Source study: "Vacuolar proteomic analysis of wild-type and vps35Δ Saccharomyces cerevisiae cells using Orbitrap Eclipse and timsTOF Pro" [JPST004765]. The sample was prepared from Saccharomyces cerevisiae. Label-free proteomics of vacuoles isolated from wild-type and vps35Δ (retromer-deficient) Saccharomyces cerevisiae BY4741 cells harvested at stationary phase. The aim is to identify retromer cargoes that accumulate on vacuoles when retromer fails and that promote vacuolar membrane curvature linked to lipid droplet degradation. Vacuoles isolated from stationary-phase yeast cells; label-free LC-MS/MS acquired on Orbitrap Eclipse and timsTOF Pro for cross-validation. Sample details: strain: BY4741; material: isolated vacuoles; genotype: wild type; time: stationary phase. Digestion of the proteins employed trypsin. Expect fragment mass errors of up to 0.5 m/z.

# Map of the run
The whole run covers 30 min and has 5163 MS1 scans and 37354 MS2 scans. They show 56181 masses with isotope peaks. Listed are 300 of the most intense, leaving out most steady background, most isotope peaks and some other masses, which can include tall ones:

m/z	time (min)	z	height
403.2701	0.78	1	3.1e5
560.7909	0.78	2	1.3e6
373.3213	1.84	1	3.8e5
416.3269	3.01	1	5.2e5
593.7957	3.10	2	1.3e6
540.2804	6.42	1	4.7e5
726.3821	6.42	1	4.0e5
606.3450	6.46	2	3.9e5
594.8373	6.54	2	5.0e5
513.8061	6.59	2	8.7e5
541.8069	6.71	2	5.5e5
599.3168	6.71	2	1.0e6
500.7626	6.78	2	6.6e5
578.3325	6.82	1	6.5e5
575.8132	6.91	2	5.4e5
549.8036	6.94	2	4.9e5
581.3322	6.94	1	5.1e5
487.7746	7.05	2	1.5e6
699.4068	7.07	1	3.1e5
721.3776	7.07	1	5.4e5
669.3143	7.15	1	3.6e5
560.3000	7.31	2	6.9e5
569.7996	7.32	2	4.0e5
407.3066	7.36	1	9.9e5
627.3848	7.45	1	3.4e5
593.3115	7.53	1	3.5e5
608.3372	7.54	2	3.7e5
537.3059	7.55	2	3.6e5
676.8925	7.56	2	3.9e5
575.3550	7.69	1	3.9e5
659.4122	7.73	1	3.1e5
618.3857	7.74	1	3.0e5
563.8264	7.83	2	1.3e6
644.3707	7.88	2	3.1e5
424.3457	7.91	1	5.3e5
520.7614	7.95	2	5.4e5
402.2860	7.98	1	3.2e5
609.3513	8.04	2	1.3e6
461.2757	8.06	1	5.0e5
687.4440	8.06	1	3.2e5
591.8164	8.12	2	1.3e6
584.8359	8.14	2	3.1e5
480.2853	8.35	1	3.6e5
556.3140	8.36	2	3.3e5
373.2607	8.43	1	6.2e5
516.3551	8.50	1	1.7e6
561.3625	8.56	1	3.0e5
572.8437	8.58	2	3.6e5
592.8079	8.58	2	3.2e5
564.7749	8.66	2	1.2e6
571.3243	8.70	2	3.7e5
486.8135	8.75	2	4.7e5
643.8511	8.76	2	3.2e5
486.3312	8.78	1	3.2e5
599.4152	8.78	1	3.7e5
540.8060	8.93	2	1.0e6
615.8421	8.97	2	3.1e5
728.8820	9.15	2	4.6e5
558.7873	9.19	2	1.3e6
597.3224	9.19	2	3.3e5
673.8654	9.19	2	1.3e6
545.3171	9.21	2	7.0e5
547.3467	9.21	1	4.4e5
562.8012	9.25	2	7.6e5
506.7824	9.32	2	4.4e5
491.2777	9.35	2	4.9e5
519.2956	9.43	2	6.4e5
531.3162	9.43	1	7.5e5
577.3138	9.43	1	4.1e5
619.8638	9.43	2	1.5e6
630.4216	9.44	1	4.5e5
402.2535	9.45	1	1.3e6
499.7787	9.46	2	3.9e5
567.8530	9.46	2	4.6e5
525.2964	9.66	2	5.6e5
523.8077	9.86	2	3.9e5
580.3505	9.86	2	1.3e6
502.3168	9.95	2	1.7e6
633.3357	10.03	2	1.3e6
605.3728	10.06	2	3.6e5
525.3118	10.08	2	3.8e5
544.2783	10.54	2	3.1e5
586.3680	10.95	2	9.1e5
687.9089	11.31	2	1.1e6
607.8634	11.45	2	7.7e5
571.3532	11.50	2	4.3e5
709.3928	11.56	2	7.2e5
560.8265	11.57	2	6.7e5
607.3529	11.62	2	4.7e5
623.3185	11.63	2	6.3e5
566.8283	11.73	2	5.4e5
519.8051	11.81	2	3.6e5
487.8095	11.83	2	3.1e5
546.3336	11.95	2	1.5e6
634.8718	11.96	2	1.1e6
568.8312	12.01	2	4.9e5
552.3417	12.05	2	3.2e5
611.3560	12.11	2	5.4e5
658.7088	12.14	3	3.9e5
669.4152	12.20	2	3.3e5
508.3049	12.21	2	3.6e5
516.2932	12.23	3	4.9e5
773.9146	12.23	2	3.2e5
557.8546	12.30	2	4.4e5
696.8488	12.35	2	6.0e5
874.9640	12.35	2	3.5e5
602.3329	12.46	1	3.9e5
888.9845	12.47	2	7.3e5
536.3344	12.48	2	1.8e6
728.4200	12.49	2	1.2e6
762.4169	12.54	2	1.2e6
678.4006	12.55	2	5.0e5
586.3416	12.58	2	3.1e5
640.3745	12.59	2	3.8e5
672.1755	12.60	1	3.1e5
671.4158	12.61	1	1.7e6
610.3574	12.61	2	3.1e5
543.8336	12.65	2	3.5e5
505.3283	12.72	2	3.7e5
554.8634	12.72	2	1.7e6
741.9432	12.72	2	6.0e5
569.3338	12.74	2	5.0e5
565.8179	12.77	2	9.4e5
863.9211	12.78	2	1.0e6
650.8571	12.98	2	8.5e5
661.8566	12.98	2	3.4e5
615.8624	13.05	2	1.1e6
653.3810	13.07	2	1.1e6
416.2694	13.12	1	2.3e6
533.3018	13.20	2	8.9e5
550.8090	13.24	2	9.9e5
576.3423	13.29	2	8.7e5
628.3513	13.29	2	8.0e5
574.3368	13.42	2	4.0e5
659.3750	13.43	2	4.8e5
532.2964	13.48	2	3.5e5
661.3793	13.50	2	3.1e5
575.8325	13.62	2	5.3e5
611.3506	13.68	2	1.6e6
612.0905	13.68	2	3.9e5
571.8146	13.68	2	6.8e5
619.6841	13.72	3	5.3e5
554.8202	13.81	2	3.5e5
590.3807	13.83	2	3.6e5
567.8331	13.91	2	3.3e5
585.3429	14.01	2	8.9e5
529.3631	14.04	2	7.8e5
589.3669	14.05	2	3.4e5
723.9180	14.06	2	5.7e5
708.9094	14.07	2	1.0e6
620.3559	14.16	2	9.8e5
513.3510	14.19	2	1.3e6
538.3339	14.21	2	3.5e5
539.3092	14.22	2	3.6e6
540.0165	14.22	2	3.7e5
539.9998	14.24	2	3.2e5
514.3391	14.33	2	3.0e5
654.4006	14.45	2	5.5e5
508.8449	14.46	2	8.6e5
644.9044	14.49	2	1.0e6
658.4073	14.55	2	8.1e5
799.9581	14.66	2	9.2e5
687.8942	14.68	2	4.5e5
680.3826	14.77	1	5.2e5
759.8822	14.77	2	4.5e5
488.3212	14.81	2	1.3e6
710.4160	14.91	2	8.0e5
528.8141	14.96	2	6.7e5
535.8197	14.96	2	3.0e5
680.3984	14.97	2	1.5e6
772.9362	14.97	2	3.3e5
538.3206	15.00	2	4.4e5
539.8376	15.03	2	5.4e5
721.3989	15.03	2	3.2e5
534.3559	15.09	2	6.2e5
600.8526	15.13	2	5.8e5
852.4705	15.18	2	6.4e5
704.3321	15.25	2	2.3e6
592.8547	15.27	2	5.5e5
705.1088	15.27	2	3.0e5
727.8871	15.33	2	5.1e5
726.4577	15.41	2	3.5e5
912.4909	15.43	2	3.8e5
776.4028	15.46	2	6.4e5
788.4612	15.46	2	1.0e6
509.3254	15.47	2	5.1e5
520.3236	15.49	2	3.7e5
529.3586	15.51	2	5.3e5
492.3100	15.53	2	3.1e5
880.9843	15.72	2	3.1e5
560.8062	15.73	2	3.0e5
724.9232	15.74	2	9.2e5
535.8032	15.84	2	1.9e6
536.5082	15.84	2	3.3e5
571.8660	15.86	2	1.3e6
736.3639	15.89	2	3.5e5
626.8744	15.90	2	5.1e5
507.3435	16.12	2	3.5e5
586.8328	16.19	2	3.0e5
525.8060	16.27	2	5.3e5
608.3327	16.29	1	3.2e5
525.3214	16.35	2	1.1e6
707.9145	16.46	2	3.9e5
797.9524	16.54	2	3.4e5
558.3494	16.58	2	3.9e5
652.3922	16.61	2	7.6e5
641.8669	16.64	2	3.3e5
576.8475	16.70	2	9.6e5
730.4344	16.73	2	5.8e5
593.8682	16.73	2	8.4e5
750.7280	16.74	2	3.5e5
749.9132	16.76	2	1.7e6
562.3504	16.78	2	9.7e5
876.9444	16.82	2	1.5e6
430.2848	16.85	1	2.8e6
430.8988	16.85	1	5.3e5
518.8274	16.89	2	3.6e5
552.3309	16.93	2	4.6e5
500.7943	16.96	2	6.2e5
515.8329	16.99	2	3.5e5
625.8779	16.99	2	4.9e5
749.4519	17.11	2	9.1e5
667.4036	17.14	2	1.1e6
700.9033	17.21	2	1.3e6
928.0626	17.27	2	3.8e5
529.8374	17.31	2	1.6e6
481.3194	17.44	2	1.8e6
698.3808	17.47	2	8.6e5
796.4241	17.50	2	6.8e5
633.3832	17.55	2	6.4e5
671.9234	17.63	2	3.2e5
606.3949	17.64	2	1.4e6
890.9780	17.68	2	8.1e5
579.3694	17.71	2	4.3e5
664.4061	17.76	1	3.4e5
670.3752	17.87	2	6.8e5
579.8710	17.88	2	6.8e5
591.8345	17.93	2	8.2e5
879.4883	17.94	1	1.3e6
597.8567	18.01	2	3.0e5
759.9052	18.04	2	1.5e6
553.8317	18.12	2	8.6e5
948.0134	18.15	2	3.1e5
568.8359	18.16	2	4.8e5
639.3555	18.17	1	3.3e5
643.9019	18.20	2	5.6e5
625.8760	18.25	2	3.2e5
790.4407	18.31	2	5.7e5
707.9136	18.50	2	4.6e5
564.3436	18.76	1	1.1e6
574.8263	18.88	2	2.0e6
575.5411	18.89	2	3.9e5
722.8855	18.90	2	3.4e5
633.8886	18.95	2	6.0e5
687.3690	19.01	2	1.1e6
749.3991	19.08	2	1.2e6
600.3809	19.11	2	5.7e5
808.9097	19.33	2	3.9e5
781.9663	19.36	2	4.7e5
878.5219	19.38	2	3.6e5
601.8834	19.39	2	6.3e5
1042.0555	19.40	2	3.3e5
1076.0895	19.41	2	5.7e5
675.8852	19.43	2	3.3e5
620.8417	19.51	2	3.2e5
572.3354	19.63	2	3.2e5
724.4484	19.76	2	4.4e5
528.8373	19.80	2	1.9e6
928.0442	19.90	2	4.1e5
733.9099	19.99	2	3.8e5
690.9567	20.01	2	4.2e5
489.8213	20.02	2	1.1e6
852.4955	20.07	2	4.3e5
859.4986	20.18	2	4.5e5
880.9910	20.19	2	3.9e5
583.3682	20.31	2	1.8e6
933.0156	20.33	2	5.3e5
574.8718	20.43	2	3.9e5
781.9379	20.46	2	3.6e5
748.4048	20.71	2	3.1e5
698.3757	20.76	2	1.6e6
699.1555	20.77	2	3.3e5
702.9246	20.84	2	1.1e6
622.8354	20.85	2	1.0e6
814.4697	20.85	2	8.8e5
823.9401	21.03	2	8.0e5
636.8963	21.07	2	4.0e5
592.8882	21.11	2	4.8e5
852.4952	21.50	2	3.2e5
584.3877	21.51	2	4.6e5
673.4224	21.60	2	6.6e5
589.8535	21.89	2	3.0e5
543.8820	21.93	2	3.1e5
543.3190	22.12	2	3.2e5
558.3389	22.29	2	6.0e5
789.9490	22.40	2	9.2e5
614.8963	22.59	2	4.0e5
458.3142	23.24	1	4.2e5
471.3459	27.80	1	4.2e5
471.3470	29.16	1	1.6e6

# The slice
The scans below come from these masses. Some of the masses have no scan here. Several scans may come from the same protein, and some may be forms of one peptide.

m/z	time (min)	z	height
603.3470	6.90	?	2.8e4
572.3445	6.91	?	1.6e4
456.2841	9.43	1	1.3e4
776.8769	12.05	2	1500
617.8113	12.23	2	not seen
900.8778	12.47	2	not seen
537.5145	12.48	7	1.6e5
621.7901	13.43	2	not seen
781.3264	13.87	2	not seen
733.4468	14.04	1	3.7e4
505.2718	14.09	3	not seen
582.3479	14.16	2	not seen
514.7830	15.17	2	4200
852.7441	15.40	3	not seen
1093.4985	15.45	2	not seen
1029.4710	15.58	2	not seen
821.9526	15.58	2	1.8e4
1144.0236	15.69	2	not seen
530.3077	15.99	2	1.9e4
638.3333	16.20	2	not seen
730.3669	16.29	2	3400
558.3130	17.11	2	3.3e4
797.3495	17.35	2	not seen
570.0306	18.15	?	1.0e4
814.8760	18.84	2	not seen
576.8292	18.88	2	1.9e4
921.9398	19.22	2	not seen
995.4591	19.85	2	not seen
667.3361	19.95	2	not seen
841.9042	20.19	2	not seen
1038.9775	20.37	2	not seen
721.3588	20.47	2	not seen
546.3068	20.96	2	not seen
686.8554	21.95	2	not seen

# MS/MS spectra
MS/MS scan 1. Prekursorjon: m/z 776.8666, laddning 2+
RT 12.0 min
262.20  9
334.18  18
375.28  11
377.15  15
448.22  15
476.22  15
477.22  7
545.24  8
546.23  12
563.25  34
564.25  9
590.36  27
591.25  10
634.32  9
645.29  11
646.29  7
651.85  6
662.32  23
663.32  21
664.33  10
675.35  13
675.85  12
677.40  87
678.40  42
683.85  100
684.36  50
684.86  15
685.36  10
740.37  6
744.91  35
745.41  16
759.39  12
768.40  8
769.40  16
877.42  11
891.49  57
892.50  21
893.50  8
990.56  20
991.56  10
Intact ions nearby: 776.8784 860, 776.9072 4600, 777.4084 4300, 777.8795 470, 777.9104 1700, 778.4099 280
Proposed peptide: SVM(ox)NDVDVSSQLSR
Assignment confidence: 99%
Other candidates: none
From: Heat shock protein homolog SSE1 (SSE1, P32589)
Peak annotations: 262.20 y2+; 334.18 b3+; 375.28 y3+; 448.22 b4+; 545.24 b5-H2O+; 546.23 b5-NH3+; 563.25 b5+; 564.25 b5+ isotope; 590.36 y5+; 591.25 y5+ isotope; 634.32 a6+; 645.29 b6-NH3+; 662.32 b6+; 677.40 y6+; 678.40 y6+ isotope; 683.85 y12++; 759.39 y7-NH3+ or b7-H2O+; 891.49 y8+; 892.50 y8+ isotope; 990.56 y9+; 991.56 y9+ isotope

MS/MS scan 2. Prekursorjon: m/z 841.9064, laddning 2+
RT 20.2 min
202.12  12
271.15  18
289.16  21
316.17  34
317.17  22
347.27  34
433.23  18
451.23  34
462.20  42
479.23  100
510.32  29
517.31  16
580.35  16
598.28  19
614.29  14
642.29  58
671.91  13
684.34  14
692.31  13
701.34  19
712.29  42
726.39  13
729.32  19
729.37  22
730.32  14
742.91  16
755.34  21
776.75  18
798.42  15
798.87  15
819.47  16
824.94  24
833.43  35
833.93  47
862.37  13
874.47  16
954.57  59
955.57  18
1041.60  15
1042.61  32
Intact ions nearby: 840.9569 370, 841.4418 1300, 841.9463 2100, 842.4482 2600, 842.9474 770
Proposed peptide: SNNYYSPLAYYISK
Assignment confidence: 99%
Other candidates: none
From: Probable ATP-dependent permease (ADP1, P25371)
Peak annotations: 202.12 b2+; 316.17 b3+; 347.27 y3+; 451.23 a4+; 462.20 b4-NH3+; 479.23 b4+; 510.32 y4+; 614.29 a5+; 642.29 b5+; 684.34 y11++; 701.34 a6+; 712.29 b6-NH3+; 726.39 y6-H2O+; 729.37 b6+; 798.42 y13++ or a7+; 954.57 y8+; 955.57 y8+ isotope; 1041.60 y9+

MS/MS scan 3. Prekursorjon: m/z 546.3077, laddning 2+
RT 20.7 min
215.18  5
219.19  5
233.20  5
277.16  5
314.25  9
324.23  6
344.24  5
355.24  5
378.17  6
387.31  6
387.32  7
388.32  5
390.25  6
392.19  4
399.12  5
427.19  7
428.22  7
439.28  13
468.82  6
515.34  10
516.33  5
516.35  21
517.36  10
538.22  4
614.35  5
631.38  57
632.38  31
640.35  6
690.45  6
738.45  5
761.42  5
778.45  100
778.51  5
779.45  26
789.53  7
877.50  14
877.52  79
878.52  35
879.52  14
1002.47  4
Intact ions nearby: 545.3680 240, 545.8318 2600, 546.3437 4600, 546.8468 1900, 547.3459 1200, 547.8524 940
Proposed peptide: TLVFDELVR
Assignment confidence: 99%
Other candidates: none
From: Vacuolar protein sorting-associated protein 1 (VPS1, P21576)
Peak annotations: 215.18 b2+; 314.25 b3+; 387.32 y3+; 439.28 y7++; 516.35 y4+; 614.35 y5-NH3+; 631.38 y5+; 632.38 y5+ isotope; 761.42 y6-NH3+; 778.45 y6+; 877.52 y7+; 878.52 y7+ isotope

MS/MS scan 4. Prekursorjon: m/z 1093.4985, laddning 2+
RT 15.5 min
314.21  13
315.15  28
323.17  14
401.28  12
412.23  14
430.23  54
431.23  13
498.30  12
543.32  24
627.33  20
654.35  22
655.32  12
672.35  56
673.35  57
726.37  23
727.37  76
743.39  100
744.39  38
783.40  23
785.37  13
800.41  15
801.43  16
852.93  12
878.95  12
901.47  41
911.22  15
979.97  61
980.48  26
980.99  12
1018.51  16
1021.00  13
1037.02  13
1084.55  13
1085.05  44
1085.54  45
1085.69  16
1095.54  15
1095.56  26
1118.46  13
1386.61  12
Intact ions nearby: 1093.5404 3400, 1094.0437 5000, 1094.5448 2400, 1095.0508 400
Proposed peptide: NISDLEAGTDTNDIDNTIHQ
Assignment confidence: 99%
Other candidates: none
From: Probable ATP-dependent permease (ADP1, P25371)
Peak annotations: 315.15 b3+; 412.23 b4-H2O+; 430.23 b4+; 431.23 b4+ isotope; 498.30 y4+; 543.32 b5+; 654.35 b6-H2O+; 672.35 b6+; 726.37 b7-NH3+; 727.37 y6+; 743.39 b7+; 744.39 b7+ isotope; 783.40 b8-NH3+; 800.41 b8+; 878.95 y16++; 901.47 b9+; 979.97 y18++; 1084.55 parent-H2O++; 1386.61 y12+

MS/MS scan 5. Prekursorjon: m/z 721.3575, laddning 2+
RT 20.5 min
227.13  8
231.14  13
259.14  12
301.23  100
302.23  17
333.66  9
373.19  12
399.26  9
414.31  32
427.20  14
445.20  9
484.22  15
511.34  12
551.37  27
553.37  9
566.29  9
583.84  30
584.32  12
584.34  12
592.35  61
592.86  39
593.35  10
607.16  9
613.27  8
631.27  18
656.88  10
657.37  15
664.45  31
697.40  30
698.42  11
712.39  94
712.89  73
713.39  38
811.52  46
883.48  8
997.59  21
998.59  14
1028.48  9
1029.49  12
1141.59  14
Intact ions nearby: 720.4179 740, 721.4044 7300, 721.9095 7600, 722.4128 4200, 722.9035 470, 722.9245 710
Proposed peptide: EEWGEFLHLPGK
Assignment confidence: 99%
Other candidates: none
From: Vacuolar protein sorting-associated protein 1 (VPS1, P21576)
Peak annotations: 231.14 a2+; 259.14 b2+; 301.23 y3+; 414.31 y4+; 427.20 b3-H2O+; 445.20 b3+; 484.22 b4-H2O+; 551.37 y5+; 592.35 y10++; 613.27 b5-H2O+; 631.27 b5+; 656.88 y11++; 664.45 y6+; 712.39 parent-H2O++; 811.52 y7+; 997.59 y9+; 998.59 y9+ isotope; 1028.48 b8+; 1141.59 b9+

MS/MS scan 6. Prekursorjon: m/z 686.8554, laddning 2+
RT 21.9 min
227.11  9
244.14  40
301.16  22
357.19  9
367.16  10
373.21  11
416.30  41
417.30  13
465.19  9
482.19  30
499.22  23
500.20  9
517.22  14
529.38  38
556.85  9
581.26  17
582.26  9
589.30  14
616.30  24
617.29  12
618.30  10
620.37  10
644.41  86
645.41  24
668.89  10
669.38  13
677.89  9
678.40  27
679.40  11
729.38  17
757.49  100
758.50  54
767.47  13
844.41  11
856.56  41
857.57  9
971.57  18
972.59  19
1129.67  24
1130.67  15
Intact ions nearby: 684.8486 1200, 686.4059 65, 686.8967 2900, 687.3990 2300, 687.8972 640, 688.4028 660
Proposed peptide: DQGTDVIDILAGR
Assignment confidence: 99%
Other candidates: none
From: Vacuolar protein sorting-associated protein 1 (VPS1, P21576)
Peak annotations: 227.11 b2-NH3+; 244.14 b2+; 301.16 b3+; 416.30 y4+; 417.30 y4+ isotope; 499.22 b5-H2O+; 517.22 b5+; 529.38 y5+; 616.30 b6+; 617.29 b6+ isotope; 620.37 y12-H2O++; 644.41 y6+; 645.41 y6+ isotope; 677.89 parent-H2O++; 729.38 b7+; 757.49 y7+; 758.50 y7+ isotope; 844.41 b8+; 856.56 y8+; 857.57 y8+ isotope; 971.57 y9+; 1129.67 y11+; 1130.67 y11+ isotope

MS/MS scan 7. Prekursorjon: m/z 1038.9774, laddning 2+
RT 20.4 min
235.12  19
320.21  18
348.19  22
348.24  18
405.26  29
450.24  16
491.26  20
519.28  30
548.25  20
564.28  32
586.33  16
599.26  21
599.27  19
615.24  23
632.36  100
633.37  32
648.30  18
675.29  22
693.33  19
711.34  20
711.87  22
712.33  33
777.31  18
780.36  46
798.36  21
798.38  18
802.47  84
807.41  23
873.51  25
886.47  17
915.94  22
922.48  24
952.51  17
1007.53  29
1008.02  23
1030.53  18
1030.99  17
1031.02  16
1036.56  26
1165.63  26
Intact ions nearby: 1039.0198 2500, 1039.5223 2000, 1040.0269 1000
Proposed peptide: SM(ox)ITDFSNEYAGILDGEAK
Assignment confidence: 99%
Other candidates: none
From: Vacuolar protein sorting-associated protein 1 (VPS1, P21576)
Peak annotations: 235.12 b2+; 320.21 a3+; 348.19 b3+; 519.28 y5+; 564.28 b5+; 615.24 y6-NH3+; 632.36 y6+; 633.37 y6+ isotope; 693.33 b6-H2O+; 711.34 b6+; 780.36 b7-H2O+; 798.36 b7+; 802.47 y8+; 873.51 y9+; 1036.56 y10+; 1165.63 y11+

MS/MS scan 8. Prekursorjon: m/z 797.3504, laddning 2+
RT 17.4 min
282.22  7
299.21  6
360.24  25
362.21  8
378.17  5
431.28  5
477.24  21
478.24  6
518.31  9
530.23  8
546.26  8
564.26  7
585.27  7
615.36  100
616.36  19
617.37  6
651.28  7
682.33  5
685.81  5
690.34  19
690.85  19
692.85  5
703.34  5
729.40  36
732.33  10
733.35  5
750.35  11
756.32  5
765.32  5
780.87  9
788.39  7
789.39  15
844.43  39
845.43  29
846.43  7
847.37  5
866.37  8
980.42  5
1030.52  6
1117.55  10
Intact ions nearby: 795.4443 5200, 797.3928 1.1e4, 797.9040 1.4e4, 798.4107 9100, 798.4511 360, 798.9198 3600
Proposed peptide: DVFDSWDNPSANAR
Assignment confidence: 99%
Other candidates: none
From: Protein AST2 (AST2, P39945)
Peak annotations: 360.24 y3+; 362.21 b3+; 431.28 y4+; 477.24 b4+; 478.24 b4+ isotope; 518.31 y5+; 546.26 b5-H2O+; 564.26 b5+; 615.36 y6+; 616.36 y6+ isotope; 690.34 y12++; 729.40 y7+; 732.33 b6-H2O+; 750.35 b6+; 788.39 parent-H2O++; 844.43 y8+; 1030.52 y9+; 1117.55 y10+

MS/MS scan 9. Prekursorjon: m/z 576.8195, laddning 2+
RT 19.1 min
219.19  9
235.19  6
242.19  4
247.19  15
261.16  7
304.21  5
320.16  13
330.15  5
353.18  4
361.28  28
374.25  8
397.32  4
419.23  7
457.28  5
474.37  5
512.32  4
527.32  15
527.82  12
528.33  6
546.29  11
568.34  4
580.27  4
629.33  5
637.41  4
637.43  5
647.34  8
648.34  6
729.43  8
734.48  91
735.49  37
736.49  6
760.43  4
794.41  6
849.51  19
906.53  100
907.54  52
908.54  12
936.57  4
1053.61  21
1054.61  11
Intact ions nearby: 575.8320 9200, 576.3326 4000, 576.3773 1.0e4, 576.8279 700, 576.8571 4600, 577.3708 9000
Proposed peptide: VFGDPYITLK
Assignment confidence: 99%
Other candidates: none
From: Probable ATP-dependent permease (ADP1, P25371)
Peak annotations: 219.19 a2+; 242.19 y2-H2O+; 247.19 b2+; 304.21 b3+; 361.28 y3+; 419.23 b4+; 457.28 y4-NH3+; 474.37 y4+; 527.32 y9++; 637.43 y5+; 734.48 y6+; 735.49 y6+ isotope; 849.51 y7+; 906.53 y8+; 907.54 y8+ isotope; 1053.61 y9+; 1054.61 y9+ isotope

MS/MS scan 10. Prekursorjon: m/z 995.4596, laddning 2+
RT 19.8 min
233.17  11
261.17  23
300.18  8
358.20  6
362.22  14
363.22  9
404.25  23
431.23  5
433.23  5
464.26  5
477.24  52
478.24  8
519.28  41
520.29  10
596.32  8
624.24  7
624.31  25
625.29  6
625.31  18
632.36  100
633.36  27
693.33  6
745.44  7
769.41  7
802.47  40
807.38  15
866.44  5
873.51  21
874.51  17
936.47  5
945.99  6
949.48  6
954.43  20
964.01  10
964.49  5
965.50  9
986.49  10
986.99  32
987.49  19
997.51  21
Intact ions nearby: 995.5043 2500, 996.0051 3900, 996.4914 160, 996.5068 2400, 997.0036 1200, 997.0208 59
Relative to scan 7, this peptide measures about 87.04 Da lighter. Shared peaks include scan 7's y5+, y6+, y8+ and y9+. Moved by the same mass: that scan's b3+ to 261.17 (b2+ here), b5+ to 477.24 (b4+ here), b6+ to 624.31 (b5+ here).
Proposed peptide: M(ox)ITDFSNEYAGILDGEAK
Assignment confidence: 99%
Other candidates: none
From: Vacuolar protein sorting-associated protein 1 (VPS1, P21576)
Peak annotations: 233.17 a2+; 261.17 b2+; 362.22 b3+; 404.25 y4+; 477.24 b4+; 478.24 b4+ isotope; 519.28 y5+; 520.29 y5+ isotope; 596.32 a5+; 624.31 b5+; 625.29 b5+ isotope; 632.36 y6+; 633.36 y6+ isotope; 693.33 b6-H2O+; 745.44 y7+; 802.47 y8+; 807.38 b7-H2O+; 873.51 y9+; 936.47 b8-H2O+; 954.43 b8+; 986.49 parent-H2O++

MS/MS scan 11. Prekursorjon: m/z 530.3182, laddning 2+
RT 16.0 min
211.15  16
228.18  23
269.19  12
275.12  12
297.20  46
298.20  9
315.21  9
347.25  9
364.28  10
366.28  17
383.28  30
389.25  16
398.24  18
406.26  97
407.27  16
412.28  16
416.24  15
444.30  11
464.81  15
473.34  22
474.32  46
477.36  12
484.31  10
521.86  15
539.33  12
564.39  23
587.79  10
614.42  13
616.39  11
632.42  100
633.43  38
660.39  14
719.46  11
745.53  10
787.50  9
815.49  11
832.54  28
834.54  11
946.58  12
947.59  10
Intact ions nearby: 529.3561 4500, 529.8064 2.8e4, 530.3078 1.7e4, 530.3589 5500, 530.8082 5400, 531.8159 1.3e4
Proposed peptide: LNSILLHHI
Assignment confidence: 99%
Other candidates: none
From: Vacuolar protein sorting-associated protein 1 (VPS1, P21576)
Peak annotations: 211.15 b2-NH3+; 228.18 b2+; 269.19 y2+; 297.20 b3-H2O+; 315.21 b3+; 406.26 y3+; 407.27 y3+ isotope; 464.81 b8++ or y8-H2O++; 632.42 y5+; 633.43 y5+ isotope; 745.53 y6+; 832.54 y7+; 946.58 y8+

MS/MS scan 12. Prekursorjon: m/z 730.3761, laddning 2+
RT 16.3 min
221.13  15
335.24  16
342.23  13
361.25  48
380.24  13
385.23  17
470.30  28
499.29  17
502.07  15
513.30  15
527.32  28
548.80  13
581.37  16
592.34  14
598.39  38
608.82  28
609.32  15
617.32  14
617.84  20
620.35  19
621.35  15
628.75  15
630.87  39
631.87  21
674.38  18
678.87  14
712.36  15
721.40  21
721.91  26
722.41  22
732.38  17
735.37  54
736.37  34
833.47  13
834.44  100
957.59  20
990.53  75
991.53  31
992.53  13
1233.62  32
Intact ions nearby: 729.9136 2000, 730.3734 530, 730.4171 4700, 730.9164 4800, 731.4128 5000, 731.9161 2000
Proposed peptide: LLNEGVVDC(cam)VVDK
Assignment confidence: 99%
Other candidates: none
From: Protein AST2 (AST2, P39945)
Peak annotations: 361.25 y3+; 470.30 b4+; 499.29 a5+; 527.32 b5+; 609.32 b6-NH3+; 617.32 y11++; 620.35 y5+; 721.40 parent-H2O++; 735.37 y6+; 834.44 y7+; 990.53 y9+; 991.53 y9+ isotope; 1233.62 y11+

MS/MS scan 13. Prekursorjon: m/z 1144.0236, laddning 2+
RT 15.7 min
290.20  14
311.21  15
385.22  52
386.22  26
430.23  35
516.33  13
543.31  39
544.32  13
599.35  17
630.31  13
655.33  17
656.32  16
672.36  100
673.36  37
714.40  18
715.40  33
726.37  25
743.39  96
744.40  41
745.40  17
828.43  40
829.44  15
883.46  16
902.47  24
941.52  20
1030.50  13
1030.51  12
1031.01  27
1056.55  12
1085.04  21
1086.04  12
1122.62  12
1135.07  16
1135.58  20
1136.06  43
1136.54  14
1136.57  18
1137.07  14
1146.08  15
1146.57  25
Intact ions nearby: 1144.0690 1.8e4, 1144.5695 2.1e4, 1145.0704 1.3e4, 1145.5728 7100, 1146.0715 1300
Relative to scan 4, this peptide measures about 101.05 Da heavier. Recurring here: scan 4's b4+, b5+, b6+ and b7+. Shifted by that mass, divided by the ion's charge: scan 4's y4+ to 599.35 (y5+ here), y6+ to 828.43 (y7+ here), y18++ to 1030.50 (y19++ here).
Proposed peptide: NISDLEAGTDTNDIDNTIHQT
Assignment confidence: 99%
Other candidates: none
From: Probable ATP-dependent permease (ADP1, P25371)
Peak annotations: 385.22 y3+; 430.23 b4+; 543.31 b5+; 544.32 b5+ isotope; 599.35 y5+; 655.33 b6-NH3+; 672.36 b6+; 673.36 b6+ isotope; 715.40 a7+; 726.37 b7-NH3+; 743.39 b7+; 744.40 b7+ isotope; 828.43 y7+; 829.44 y7+ isotope; 883.46 b9-H2O+; 941.52 y8+; 1030.50 y19++; 1056.55 y9+; 1135.07 parent-H2O++

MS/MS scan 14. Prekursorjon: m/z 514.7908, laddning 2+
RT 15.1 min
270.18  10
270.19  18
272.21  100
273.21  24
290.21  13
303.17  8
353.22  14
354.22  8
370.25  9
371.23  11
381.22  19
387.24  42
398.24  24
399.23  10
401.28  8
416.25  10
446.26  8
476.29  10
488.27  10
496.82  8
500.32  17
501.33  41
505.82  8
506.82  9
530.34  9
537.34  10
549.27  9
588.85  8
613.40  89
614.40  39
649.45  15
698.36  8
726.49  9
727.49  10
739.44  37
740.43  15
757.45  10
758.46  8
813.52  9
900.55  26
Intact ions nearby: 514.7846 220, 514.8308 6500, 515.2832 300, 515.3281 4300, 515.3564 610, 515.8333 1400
Proposed peptide: QSSLLIDPR
Assignment confidence: 99%
Other candidates: none
From: Protein AST2 (AST2, P39945)
Peak annotations: 272.21 y2+; 303.17 b3+; 370.25 y3-NH3+; 387.24 y3+; 398.24 b4-H2O+; 416.25 b4+; 500.32 y4+; 505.82 parent-H2O++; 613.40 y5+; 614.40 y5+ isotope; 726.49 y6+; 739.44 b7-H2O+; 757.45 b7+; 813.52 y7+; 900.55 y8+

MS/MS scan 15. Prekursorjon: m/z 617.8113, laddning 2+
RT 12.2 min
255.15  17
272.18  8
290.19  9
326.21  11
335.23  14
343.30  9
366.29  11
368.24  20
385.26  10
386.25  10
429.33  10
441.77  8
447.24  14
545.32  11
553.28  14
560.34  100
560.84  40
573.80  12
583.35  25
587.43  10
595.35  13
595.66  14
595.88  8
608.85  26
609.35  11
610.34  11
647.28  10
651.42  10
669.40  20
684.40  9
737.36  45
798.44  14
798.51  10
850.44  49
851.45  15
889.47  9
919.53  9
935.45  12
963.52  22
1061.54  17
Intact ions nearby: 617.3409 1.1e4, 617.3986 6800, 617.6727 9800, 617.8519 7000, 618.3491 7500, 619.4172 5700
Proposed peptide: DRIIGNEFDR
Assignment confidence: 99%
Other candidates: none
From: Probable ATP-dependent permease (ADP1, P25371)
Peak annotations: 255.15 b2-NH3+; 272.18 b2+; 290.19 y2+; 335.23 b6++; 368.24 b3-NH3+; 385.26 b3+; 560.34 y9++; 608.85 parent-H2O++; 651.42 b6-H2O+; 669.40 b6+; 737.36 y6+; 798.44 b7+; 850.44 y7+; 851.45 y7+ isotope; 963.52 y8+

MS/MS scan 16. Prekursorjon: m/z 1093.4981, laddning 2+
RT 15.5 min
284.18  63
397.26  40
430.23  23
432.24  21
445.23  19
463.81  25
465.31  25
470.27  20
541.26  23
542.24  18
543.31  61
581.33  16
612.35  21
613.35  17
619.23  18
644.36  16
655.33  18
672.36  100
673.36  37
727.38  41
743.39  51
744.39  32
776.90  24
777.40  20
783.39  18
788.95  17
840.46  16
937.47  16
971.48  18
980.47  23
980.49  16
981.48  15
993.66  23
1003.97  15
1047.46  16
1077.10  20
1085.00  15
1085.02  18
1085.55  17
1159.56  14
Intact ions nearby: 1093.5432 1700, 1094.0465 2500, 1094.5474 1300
Same precursor as scan 4 and at about the same time. The peaks in common include that scan's b4+, b5+, b6+, b7+ and y6+.
Proposed peptide: NISDLEAGTDTNDIDNTIHQ
Assignment confidence: 90%
Other candidates: none
From: Probable ATP-dependent permease (ADP1, P25371)
Peak annotations: 284.18 y2+; 397.26 y3+; 430.23 b4+; 543.31 b5+; 612.35 y5+; 644.36 a6+; 655.33 b6-NH3+; 672.36 b6+; 673.36 b6+ isotope; 727.38 y6+; 743.39 b7+; 744.39 b7+ isotope; 783.39 b8-NH3+; 840.46 y7+; 937.47 y8-H2O+

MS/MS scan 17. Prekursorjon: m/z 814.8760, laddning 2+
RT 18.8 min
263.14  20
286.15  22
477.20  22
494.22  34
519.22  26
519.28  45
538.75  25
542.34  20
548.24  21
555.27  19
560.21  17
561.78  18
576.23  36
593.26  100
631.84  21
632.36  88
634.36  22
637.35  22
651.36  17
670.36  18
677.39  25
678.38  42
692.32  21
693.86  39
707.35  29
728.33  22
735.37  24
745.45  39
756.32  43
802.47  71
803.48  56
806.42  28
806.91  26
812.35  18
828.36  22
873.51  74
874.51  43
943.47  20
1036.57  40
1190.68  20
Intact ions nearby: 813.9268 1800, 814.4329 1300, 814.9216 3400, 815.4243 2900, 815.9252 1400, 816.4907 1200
Compared with scan 10, this peptide measures about 361.17 Da lighter. Shared peaks include that scan's y5+, y6+, y7+, y8+ and y9+. Shifted by that mass: scan 10's b5+ to 263.14 (b2+ here), b8+ to 593.26 (b5+ here).
Proposed peptide: DFSNEYAGILDGEAK
Assignment confidence: 99%
Other candidates: none
From: Vacuolar protein sorting-associated protein 1 (VPS1, P21576)
Peak annotations: 263.14 b2+; 519.28 y5+; 576.23 b5-NH3+; 593.26 b5+; 632.36 y6+; 728.33 a6+; 745.45 y7+; 756.32 b6+; 802.47 y8+; 873.51 y9+; 874.51 y9+ isotope; 1036.57 y10+

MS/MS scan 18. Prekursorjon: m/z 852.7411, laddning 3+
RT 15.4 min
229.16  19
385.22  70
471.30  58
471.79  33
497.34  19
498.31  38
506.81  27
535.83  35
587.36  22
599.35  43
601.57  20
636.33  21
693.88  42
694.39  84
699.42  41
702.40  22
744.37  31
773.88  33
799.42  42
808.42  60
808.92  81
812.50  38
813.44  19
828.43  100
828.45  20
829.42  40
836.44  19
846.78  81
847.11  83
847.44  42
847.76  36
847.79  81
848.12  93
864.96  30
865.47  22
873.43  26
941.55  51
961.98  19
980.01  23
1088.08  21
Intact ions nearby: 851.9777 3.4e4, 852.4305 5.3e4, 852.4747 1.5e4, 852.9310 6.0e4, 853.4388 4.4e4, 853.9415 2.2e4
Against scan 13, the neutral mass is about 269.17 Da heavier. Recurring here: scan 13's y3+, y5+ and y7+. Moved by the same mass: that scan's b4+ to 699.42 (b6+ here), b5+ to 812.50 (b7+ here).
Proposed peptide: IRNISDLEAGTDTNDIDNTIHQT
Assignment confidence: 99%
Other candidates: none
From: Probable ATP-dependent permease (ADP1, P25371)
Peak annotations: 385.22 y3+; 471.30 b8++ or y8++; 497.34 b4+; 498.31 y4+; 506.81 b9++; 599.35 y5+; 636.33 y11++; 693.88 y12++ or b13++; 699.42 b6+; 744.37 y13++; 799.42 b15-H2O++ or y15-H2O++; 808.42 y15++ or b15++; 812.50 b7+; 813.44 b7+ isotope; 828.43 y7+; 847.11 parent-H2O+++; 864.96 b16++; 941.55 y8+ or b8+

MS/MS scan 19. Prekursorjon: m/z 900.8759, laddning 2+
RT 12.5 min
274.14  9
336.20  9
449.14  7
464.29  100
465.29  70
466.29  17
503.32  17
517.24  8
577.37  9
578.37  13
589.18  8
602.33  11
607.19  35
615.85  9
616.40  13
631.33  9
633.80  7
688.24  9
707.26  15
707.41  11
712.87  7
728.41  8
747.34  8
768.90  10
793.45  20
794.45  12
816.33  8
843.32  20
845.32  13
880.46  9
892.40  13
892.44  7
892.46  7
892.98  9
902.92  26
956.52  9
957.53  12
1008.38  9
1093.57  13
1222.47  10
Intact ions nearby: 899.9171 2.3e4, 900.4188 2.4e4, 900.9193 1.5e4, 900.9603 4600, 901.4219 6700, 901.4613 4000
Proposed peptide: CESGECVHYSEIPGYK
Assignment confidence: 85%
Other candidates: something else (15%)
From: Probable ATP-dependent permease (ADP1, P25371)
Peak annotations: 464.29 y4+; 577.37 y5+; 712.87 y12++; 793.45 y7+; 794.45 y7+ isotope; 845.32 b8+; 956.52 y8+; 1008.38 b9+; 1093.57 y9+

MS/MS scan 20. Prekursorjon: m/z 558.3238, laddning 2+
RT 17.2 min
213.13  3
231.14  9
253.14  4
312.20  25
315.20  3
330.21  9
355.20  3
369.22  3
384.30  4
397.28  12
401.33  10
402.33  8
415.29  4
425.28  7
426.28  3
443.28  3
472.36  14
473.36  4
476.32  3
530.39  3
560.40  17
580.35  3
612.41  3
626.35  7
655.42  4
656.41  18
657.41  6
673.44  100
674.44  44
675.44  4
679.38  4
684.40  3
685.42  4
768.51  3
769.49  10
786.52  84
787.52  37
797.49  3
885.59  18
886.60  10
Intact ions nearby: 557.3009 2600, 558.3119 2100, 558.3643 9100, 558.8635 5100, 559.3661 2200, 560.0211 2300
Proposed peptide: ETVLNSALLR
Assignment confidence: 99%
Other candidates: none
From: Probable ATP-dependent permease (ADP1, P25371)
Peak annotations: 213.13 b2-H2O+; 231.14 b2+; 312.20 b3-H2O+; 330.21 b3+; 384.30 y3-NH3+; 401.33 y3+; 415.29 a4+; 425.28 b4-H2O+; 443.28 b4+; 472.36 y4+; 473.36 y4+ isotope; 626.35 b6-H2O+; 655.42 y6-H2O+; 656.41 y6-NH3+; 657.41 y6-NH3+ isotope; 673.44 y6+; 674.44 y6+ isotope; 768.51 y7-H2O+; 769.49 y7-NH3+; 786.52 y7+; 787.52 y7+ isotope; 885.59 y8+; 886.60 y8+ isotope

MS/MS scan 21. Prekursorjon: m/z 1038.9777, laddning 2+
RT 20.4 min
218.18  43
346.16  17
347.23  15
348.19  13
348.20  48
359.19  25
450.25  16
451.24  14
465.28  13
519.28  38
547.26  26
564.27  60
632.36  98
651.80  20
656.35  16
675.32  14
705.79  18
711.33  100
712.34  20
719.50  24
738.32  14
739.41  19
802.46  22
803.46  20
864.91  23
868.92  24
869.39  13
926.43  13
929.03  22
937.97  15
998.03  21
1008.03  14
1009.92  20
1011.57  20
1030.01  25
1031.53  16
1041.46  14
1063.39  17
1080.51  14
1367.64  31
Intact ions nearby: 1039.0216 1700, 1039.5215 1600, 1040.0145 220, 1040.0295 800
The same precursor as scan 7 and at about the same time. Recurring here: that scan's b3+, b5+, b6+, y5+, y6+ and y8+.
Proposed peptide: SM(ox)ITDFSNEYAGILDGEAK
Assignment confidence: 98%
Other candidates: none
From: Vacuolar protein sorting-associated protein 1 (VPS1, P21576)
Peak annotations: 218.18 y2+; 347.23 y3+; 348.20 b3+; 519.28 y5+; 547.26 b5-NH3+; 564.27 b5+; 632.36 y6+; 711.33 b6+; 712.34 b6+ isotope; 802.46 y8+; 1030.01 parent-H2O++; 1041.46 b9+

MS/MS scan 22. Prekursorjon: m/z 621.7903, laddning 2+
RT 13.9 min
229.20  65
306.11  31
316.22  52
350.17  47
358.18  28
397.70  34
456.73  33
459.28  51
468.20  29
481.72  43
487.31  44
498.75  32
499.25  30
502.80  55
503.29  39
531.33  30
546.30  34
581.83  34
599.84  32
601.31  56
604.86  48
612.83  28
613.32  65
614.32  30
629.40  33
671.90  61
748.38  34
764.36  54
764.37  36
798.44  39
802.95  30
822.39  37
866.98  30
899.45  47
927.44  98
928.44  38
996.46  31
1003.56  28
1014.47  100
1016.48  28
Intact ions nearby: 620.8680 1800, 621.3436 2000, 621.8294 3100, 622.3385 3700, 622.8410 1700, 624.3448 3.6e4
Proposed peptide: ERSNNYYSPL
Assignment confidence: 99%
Other candidates: none
From: Probable ATP-dependent permease (ADP1, P25371)
Peak annotations: 229.20 y2+; 316.22 y3+; 459.28 a4+; 487.31 b4+; 601.31 b5+; 612.83 parent-H2O++; 764.36 b6+; 927.44 b7+; 928.44 b7+ isotope; 996.46 b8-H2O+; 1014.47 b8+

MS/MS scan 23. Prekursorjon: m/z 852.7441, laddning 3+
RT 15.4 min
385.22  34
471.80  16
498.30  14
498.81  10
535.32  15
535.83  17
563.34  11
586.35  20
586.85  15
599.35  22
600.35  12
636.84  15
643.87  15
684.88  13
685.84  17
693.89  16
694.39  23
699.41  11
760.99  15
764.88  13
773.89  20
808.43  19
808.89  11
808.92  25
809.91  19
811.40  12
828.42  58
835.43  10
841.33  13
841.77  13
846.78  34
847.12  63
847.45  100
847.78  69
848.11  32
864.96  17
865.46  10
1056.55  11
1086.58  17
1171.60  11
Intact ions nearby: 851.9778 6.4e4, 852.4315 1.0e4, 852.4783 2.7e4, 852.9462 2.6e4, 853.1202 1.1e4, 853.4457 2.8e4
The same precursor as scan 18 and at about the same time. The peaks in common include scan 18's b6+, b16++, y3+, y4+, y5+ and y7+.
Proposed peptide: IRNISDLEAGTDTNDIDNTIHQT
Assignment confidence: 90%
Other candidates: none
From: Probable ATP-dependent permease (ADP1, P25371)
Peak annotations: 385.22 y3+; 498.30 y4+; 535.32 b10++; 599.35 y5+; 684.88 b13-H2O++ or y12-H2O++; 693.89 y12++ or b13++; 699.41 b6+; 808.43 y15++ or b15++; 811.40 y7-NH3+; 828.42 y7+; 847.12 parent-H2O+++; 864.96 b16++; 1056.55 y9+; 1086.58 b20++

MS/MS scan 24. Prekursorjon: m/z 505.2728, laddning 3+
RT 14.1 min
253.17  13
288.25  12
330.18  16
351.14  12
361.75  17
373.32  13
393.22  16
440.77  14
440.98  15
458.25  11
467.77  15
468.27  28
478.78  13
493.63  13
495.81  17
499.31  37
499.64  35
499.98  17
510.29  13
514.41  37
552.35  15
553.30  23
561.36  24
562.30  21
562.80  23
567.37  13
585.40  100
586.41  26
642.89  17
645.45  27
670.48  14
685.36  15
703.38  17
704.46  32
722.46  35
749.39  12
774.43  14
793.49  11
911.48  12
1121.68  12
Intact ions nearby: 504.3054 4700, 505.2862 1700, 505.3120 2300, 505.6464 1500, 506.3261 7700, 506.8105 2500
Proposed peptide: QTYINTAHPDLLK
Assignment confidence: 99%
Other candidates: none
From: Vacuolar protein sorting-associated protein 1 (VPS1, P21576)
Peak annotations: 373.32 y3+; 393.22 b3+; 495.81 y9-H2O++; 499.31 parent-H2O+++; 552.35 y10-H2O++; 561.36 y10++; 567.37 y5-H2O+; 585.40 y5+; 586.41 y5+ isotope; 642.89 y11++; 703.38 b6-H2O+; 722.46 y6+; 774.43 b7-H2O+; 793.49 y7+; 911.48 b8-H2O+; 1121.68 y10+

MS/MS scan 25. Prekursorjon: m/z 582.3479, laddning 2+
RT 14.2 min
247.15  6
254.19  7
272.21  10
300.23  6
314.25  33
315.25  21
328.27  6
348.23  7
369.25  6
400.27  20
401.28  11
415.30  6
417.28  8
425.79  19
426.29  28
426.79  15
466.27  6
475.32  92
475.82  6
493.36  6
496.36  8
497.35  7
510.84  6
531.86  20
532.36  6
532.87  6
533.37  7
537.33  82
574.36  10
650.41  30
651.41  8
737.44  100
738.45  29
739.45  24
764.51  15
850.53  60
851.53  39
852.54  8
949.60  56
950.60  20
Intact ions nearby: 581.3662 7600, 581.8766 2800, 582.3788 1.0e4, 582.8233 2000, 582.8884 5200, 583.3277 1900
Proposed peptide: TLVLSIHQPR
Assignment confidence: 99%
Other candidates: none
From: Probable ATP-dependent permease (ADP1, P25371)
Peak annotations: 254.19 y2-H2O+; 272.21 y2+; 314.25 b3+; 369.25 y6++; 400.27 y3+; 425.79 y7++; 466.27 y8-H2O++; 475.32 y8++; 496.36 b5-H2O+; 531.86 y9++; 537.33 y4+; 650.41 y5+; 651.41 y5+ isotope; 737.44 y6+; 738.45 y6+ isotope; 764.51 b7+; 850.53 y7+; 851.53 y7+ isotope; 949.60 y8+; 950.60 y8+ isotope

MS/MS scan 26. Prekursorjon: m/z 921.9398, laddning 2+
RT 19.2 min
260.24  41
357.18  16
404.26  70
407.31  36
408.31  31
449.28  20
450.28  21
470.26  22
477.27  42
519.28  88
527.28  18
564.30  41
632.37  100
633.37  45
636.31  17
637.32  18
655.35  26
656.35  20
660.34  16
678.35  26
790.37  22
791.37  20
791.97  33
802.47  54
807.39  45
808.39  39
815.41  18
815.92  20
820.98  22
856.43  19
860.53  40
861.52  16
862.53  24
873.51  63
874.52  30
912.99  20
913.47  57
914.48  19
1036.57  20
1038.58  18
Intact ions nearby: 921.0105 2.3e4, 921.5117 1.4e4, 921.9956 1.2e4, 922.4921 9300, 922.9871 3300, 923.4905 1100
Against scan 17, this peptide measures about 214.13 Da heavier. Shared peaks include scan 17's y5+, y6+, y8+, y9+ and y10+. Moved by the same mass: that scan's b2+ to 477.27 (b4+ here), b5+ to 807.39 (b7+ here).
Proposed peptide: ITDFSNEYAGILDGEAK
Assignment confidence: 99%
Other candidates: none
From: Vacuolar protein sorting-associated protein 1 (VPS1, P21576)
Peak annotations: 404.26 y4+; 449.28 a4+; 477.27 b4+; 519.28 y5+; 564.30 b5+; 632.37 y6+; 633.37 y6+ isotope; 660.34 b6-H2O+; 678.35 b6+; 790.37 b7-NH3+; 802.47 y8+; 807.39 b7+; 856.43 y9-NH3+ or y16-H2O++; 873.51 y9+; 874.52 y9+ isotope; 912.99 parent-H2O++; 1036.57 y10+

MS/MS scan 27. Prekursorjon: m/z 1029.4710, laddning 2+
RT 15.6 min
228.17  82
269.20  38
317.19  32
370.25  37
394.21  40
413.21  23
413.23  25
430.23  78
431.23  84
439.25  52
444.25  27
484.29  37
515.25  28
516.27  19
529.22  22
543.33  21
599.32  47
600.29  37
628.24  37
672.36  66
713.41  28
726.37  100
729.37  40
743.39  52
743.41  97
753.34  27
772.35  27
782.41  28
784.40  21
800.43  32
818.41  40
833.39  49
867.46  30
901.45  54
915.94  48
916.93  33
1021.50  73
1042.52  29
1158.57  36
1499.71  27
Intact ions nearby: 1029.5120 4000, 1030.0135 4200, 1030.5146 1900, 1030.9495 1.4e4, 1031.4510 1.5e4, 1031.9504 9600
Against scan 16, this peptide measures about 128.05 Da lighter. The peaks in common include that scan's b4+, b5+, b6+ and b7+. Moved by the same mass: that scan's y3+ to 269.20 (y2+ here), y5+ to 484.29 (y4+ here), y6+ to 599.32 (y5+ here).
Proposed peptide: NISDLEAGTDTNDIDNTIH
Assignment confidence: 90%
Other candidates: none
From: Probable ATP-dependent permease (ADP1, P25371)
Peak annotations: 228.17 b2+; 269.20 y2+; 370.25 y3+; 413.23 b4-NH3+; 430.23 b4+; 484.29 y4+; 515.25 a5+; 543.33 b5+; 599.32 y5+; 672.36 b6+; 726.37 b7-NH3+; 743.41 b7+; 772.35 a8+; 782.41 b8-H2O+; 800.43 b8+; 901.45 b9+; 915.94 y17++; 1042.52 y9+

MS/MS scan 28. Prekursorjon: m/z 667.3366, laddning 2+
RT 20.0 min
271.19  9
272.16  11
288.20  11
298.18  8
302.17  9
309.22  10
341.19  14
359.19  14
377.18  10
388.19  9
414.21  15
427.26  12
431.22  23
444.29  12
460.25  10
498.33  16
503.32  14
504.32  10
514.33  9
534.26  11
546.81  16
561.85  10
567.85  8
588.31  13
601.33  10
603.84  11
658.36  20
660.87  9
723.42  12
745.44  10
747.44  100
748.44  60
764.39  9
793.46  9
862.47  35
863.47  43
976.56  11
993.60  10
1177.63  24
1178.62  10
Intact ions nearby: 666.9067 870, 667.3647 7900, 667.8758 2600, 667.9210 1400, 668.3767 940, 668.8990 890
Proposed peptide: GVDSLDPFDQIK
Assignment confidence: 99%
Other candidates: none
From: Vacuolar protein sorting-associated protein 1 (VPS1, P21576)
Peak annotations: 272.16 b3+; 341.19 b4-H2O+; 359.19 b4+; 388.19 y3+; 444.29 a5+; 503.32 y4+; 658.36 parent-H2O++; 747.44 y6+; 748.44 y6+ isotope; 862.47 y7+; 1177.63 y10+; 1178.62 y10+ isotope

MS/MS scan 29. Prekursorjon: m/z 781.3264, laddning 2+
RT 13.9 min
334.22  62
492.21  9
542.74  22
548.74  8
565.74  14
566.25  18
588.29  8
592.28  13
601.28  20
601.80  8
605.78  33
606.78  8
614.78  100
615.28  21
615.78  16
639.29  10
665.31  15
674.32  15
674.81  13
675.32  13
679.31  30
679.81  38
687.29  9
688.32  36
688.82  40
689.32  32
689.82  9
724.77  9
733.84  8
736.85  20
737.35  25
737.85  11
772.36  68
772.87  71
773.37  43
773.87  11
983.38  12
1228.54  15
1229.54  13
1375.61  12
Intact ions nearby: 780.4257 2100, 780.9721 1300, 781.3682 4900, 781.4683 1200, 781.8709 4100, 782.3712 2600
Proposed peptide: QVEDEDHM(ox)EVFPA
Assignment confidence: 50%
Other candidates: something else (50%)
From: Heat shock protein homolog SSE1 (SSE1, P32589), if the peptide is right
Peak annotations: 334.22 y3+; 601.28 b5+; 614.78 b10++; 736.85 b12++; 772.36 parent-H2O++; 983.38 b8-NH3+; 1228.54 b10+; 1229.54 b10+ isotope; 1375.61 b11+

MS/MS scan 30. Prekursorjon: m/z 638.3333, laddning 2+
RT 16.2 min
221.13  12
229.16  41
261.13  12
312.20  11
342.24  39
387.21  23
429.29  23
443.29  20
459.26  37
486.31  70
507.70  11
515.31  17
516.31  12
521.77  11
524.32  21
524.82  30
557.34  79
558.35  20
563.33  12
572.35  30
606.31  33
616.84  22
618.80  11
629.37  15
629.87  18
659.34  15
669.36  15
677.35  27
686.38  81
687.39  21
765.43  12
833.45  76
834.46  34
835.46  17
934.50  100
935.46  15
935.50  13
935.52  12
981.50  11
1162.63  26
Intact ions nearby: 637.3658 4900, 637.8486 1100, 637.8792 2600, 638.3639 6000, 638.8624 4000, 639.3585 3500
Proposed peptide: IDITFEAGPQGK
Assignment confidence: 99%
Other candidates: none
From: Probable ATP-dependent permease (ADP1, P25371)
Peak annotations: 229.16 b2+; 342.24 b3+; 429.29 y4+; 443.29 b4+; 486.31 y5+; 515.31 y10-H2O++; 524.32 y10++; 557.34 y6+; 558.35 y6+ isotope; 572.35 b5-H2O+; 629.37 parent-H2O++; 669.36 y7-NH3+; 686.38 y7+; 687.39 y7+ isotope; 833.45 y8+; 834.46 y8+ isotope; 934.50 y9+; 935.46 y9+ isotope; 1162.63 y11+

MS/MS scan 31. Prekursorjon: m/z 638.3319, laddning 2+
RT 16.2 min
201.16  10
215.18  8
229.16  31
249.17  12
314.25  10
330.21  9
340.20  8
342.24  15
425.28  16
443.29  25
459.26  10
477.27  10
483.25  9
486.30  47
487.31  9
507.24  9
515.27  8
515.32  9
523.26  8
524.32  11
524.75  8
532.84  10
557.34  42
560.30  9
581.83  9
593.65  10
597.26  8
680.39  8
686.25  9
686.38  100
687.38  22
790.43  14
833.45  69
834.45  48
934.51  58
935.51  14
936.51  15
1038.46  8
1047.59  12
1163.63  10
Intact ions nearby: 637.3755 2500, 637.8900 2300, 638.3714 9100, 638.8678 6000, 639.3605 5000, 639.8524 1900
Same precursor as scan 30 and at about the same time. Shared peaks include that scan's b3+, b4+, y5+, y6+, y7+, y8+, y9+ and y10++.
Proposed peptide: IDITFEAGPQGK
Assignment confidence: 99%
Other candidates: none
From: Probable ATP-dependent permease (ADP1, P25371)
Peak annotations: 201.16 a2+; 229.16 b2+; 314.25 a3+ or y3-H2O+; 342.24 b3+; 425.28 b4-H2O+; 443.29 b4+; 486.30 y5+; 487.31 y5+ isotope; 515.32 y10-H2O++; 524.32 y10++; 557.34 y6+; 581.83 y11++; 686.38 y7+; 687.38 y7+ isotope; 790.43 b7+; 833.45 y8+; 934.51 y9+; 935.51 y9+ isotope; 1047.59 y10+

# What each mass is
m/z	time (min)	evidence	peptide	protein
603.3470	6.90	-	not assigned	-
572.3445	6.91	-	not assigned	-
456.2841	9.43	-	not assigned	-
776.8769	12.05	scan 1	SVM(ox)NDVDVSSQLSR	SSE1
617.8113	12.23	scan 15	DRIIGNEFDR	ADP1
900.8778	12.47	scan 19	CESGECVHYSEIPGYK	ADP1
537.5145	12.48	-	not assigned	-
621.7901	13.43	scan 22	ERSNNYYSPL	ADP1
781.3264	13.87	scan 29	QVEDEDHM(ox)EVFPA (only a guess)	SSE1, if the peptide is right
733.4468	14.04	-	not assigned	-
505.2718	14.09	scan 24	QTYINTAHPDLLK	VPS1
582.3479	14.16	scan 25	TLVLSIHQPR	ADP1
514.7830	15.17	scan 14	QSSLLIDPR	AST2
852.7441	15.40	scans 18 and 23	IRNISDLEAGTDTNDIDNTIHQT	ADP1
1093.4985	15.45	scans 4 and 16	NISDLEAGTDTNDIDNTIHQ	ADP1
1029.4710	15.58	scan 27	NISDLEAGTDTNDIDNTIH	ADP1
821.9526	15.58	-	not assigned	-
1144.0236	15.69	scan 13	NISDLEAGTDTNDIDNTIHQT	ADP1
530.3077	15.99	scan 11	LNSILLHHI	VPS1
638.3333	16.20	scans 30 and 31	IDITFEAGPQGK	ADP1
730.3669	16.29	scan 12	LLNEGVVDC(cam)VVDK	AST2
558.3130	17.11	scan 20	ETVLNSALLR	ADP1
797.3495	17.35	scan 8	DVFDSWDNPSANAR	AST2
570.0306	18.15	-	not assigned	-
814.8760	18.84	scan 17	DFSNEYAGILDGEAK	VPS1
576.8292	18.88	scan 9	VFGDPYITLK	ADP1
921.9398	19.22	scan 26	ITDFSNEYAGILDGEAK	VPS1
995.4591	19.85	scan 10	M(ox)ITDFSNEYAGILDGEAK	VPS1
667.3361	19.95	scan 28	GVDSLDPFDQIK	VPS1
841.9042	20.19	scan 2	SNNYYSPLAYYISK	ADP1
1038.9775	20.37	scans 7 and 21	SM(ox)ITDFSNEYAGILDGEAK	VPS1
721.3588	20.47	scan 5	EEWGEFLHLPGK	VPS1
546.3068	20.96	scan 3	TLVFDELVR	VPS1
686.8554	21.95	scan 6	DQGTDVIDILAGR	VPS1

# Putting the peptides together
- Scans 2, 4, 9, 13, 15, 16, 18, 19, 20, 22, 23, 25, 27, 30 and 31: 12 peptides of Probable ATP-dependent permease (ADP1, P25371). These scans cover residues 286-311, 482-491, 519-528, 582-591, 640-651, 655-677 and 858-873 of its 1049 residues.
- Scans 3, 5, 6, 7, 10, 11, 17, 21, 24, 26 and 28: 10 peptides of Vacuolar protein sorting-associated protein 1 (VPS1, P21576). These scans cover residues 120-131, 253-265, 323-331, 370-388, 412-423, 468-476 and 524-536 of its 704 residues.
- Scans 8, 12 and 14: 3 peptides of Protein AST2 (AST2, P39945). These scans cover residues 149-157, 338-351 and 388-400 of its 430 residues.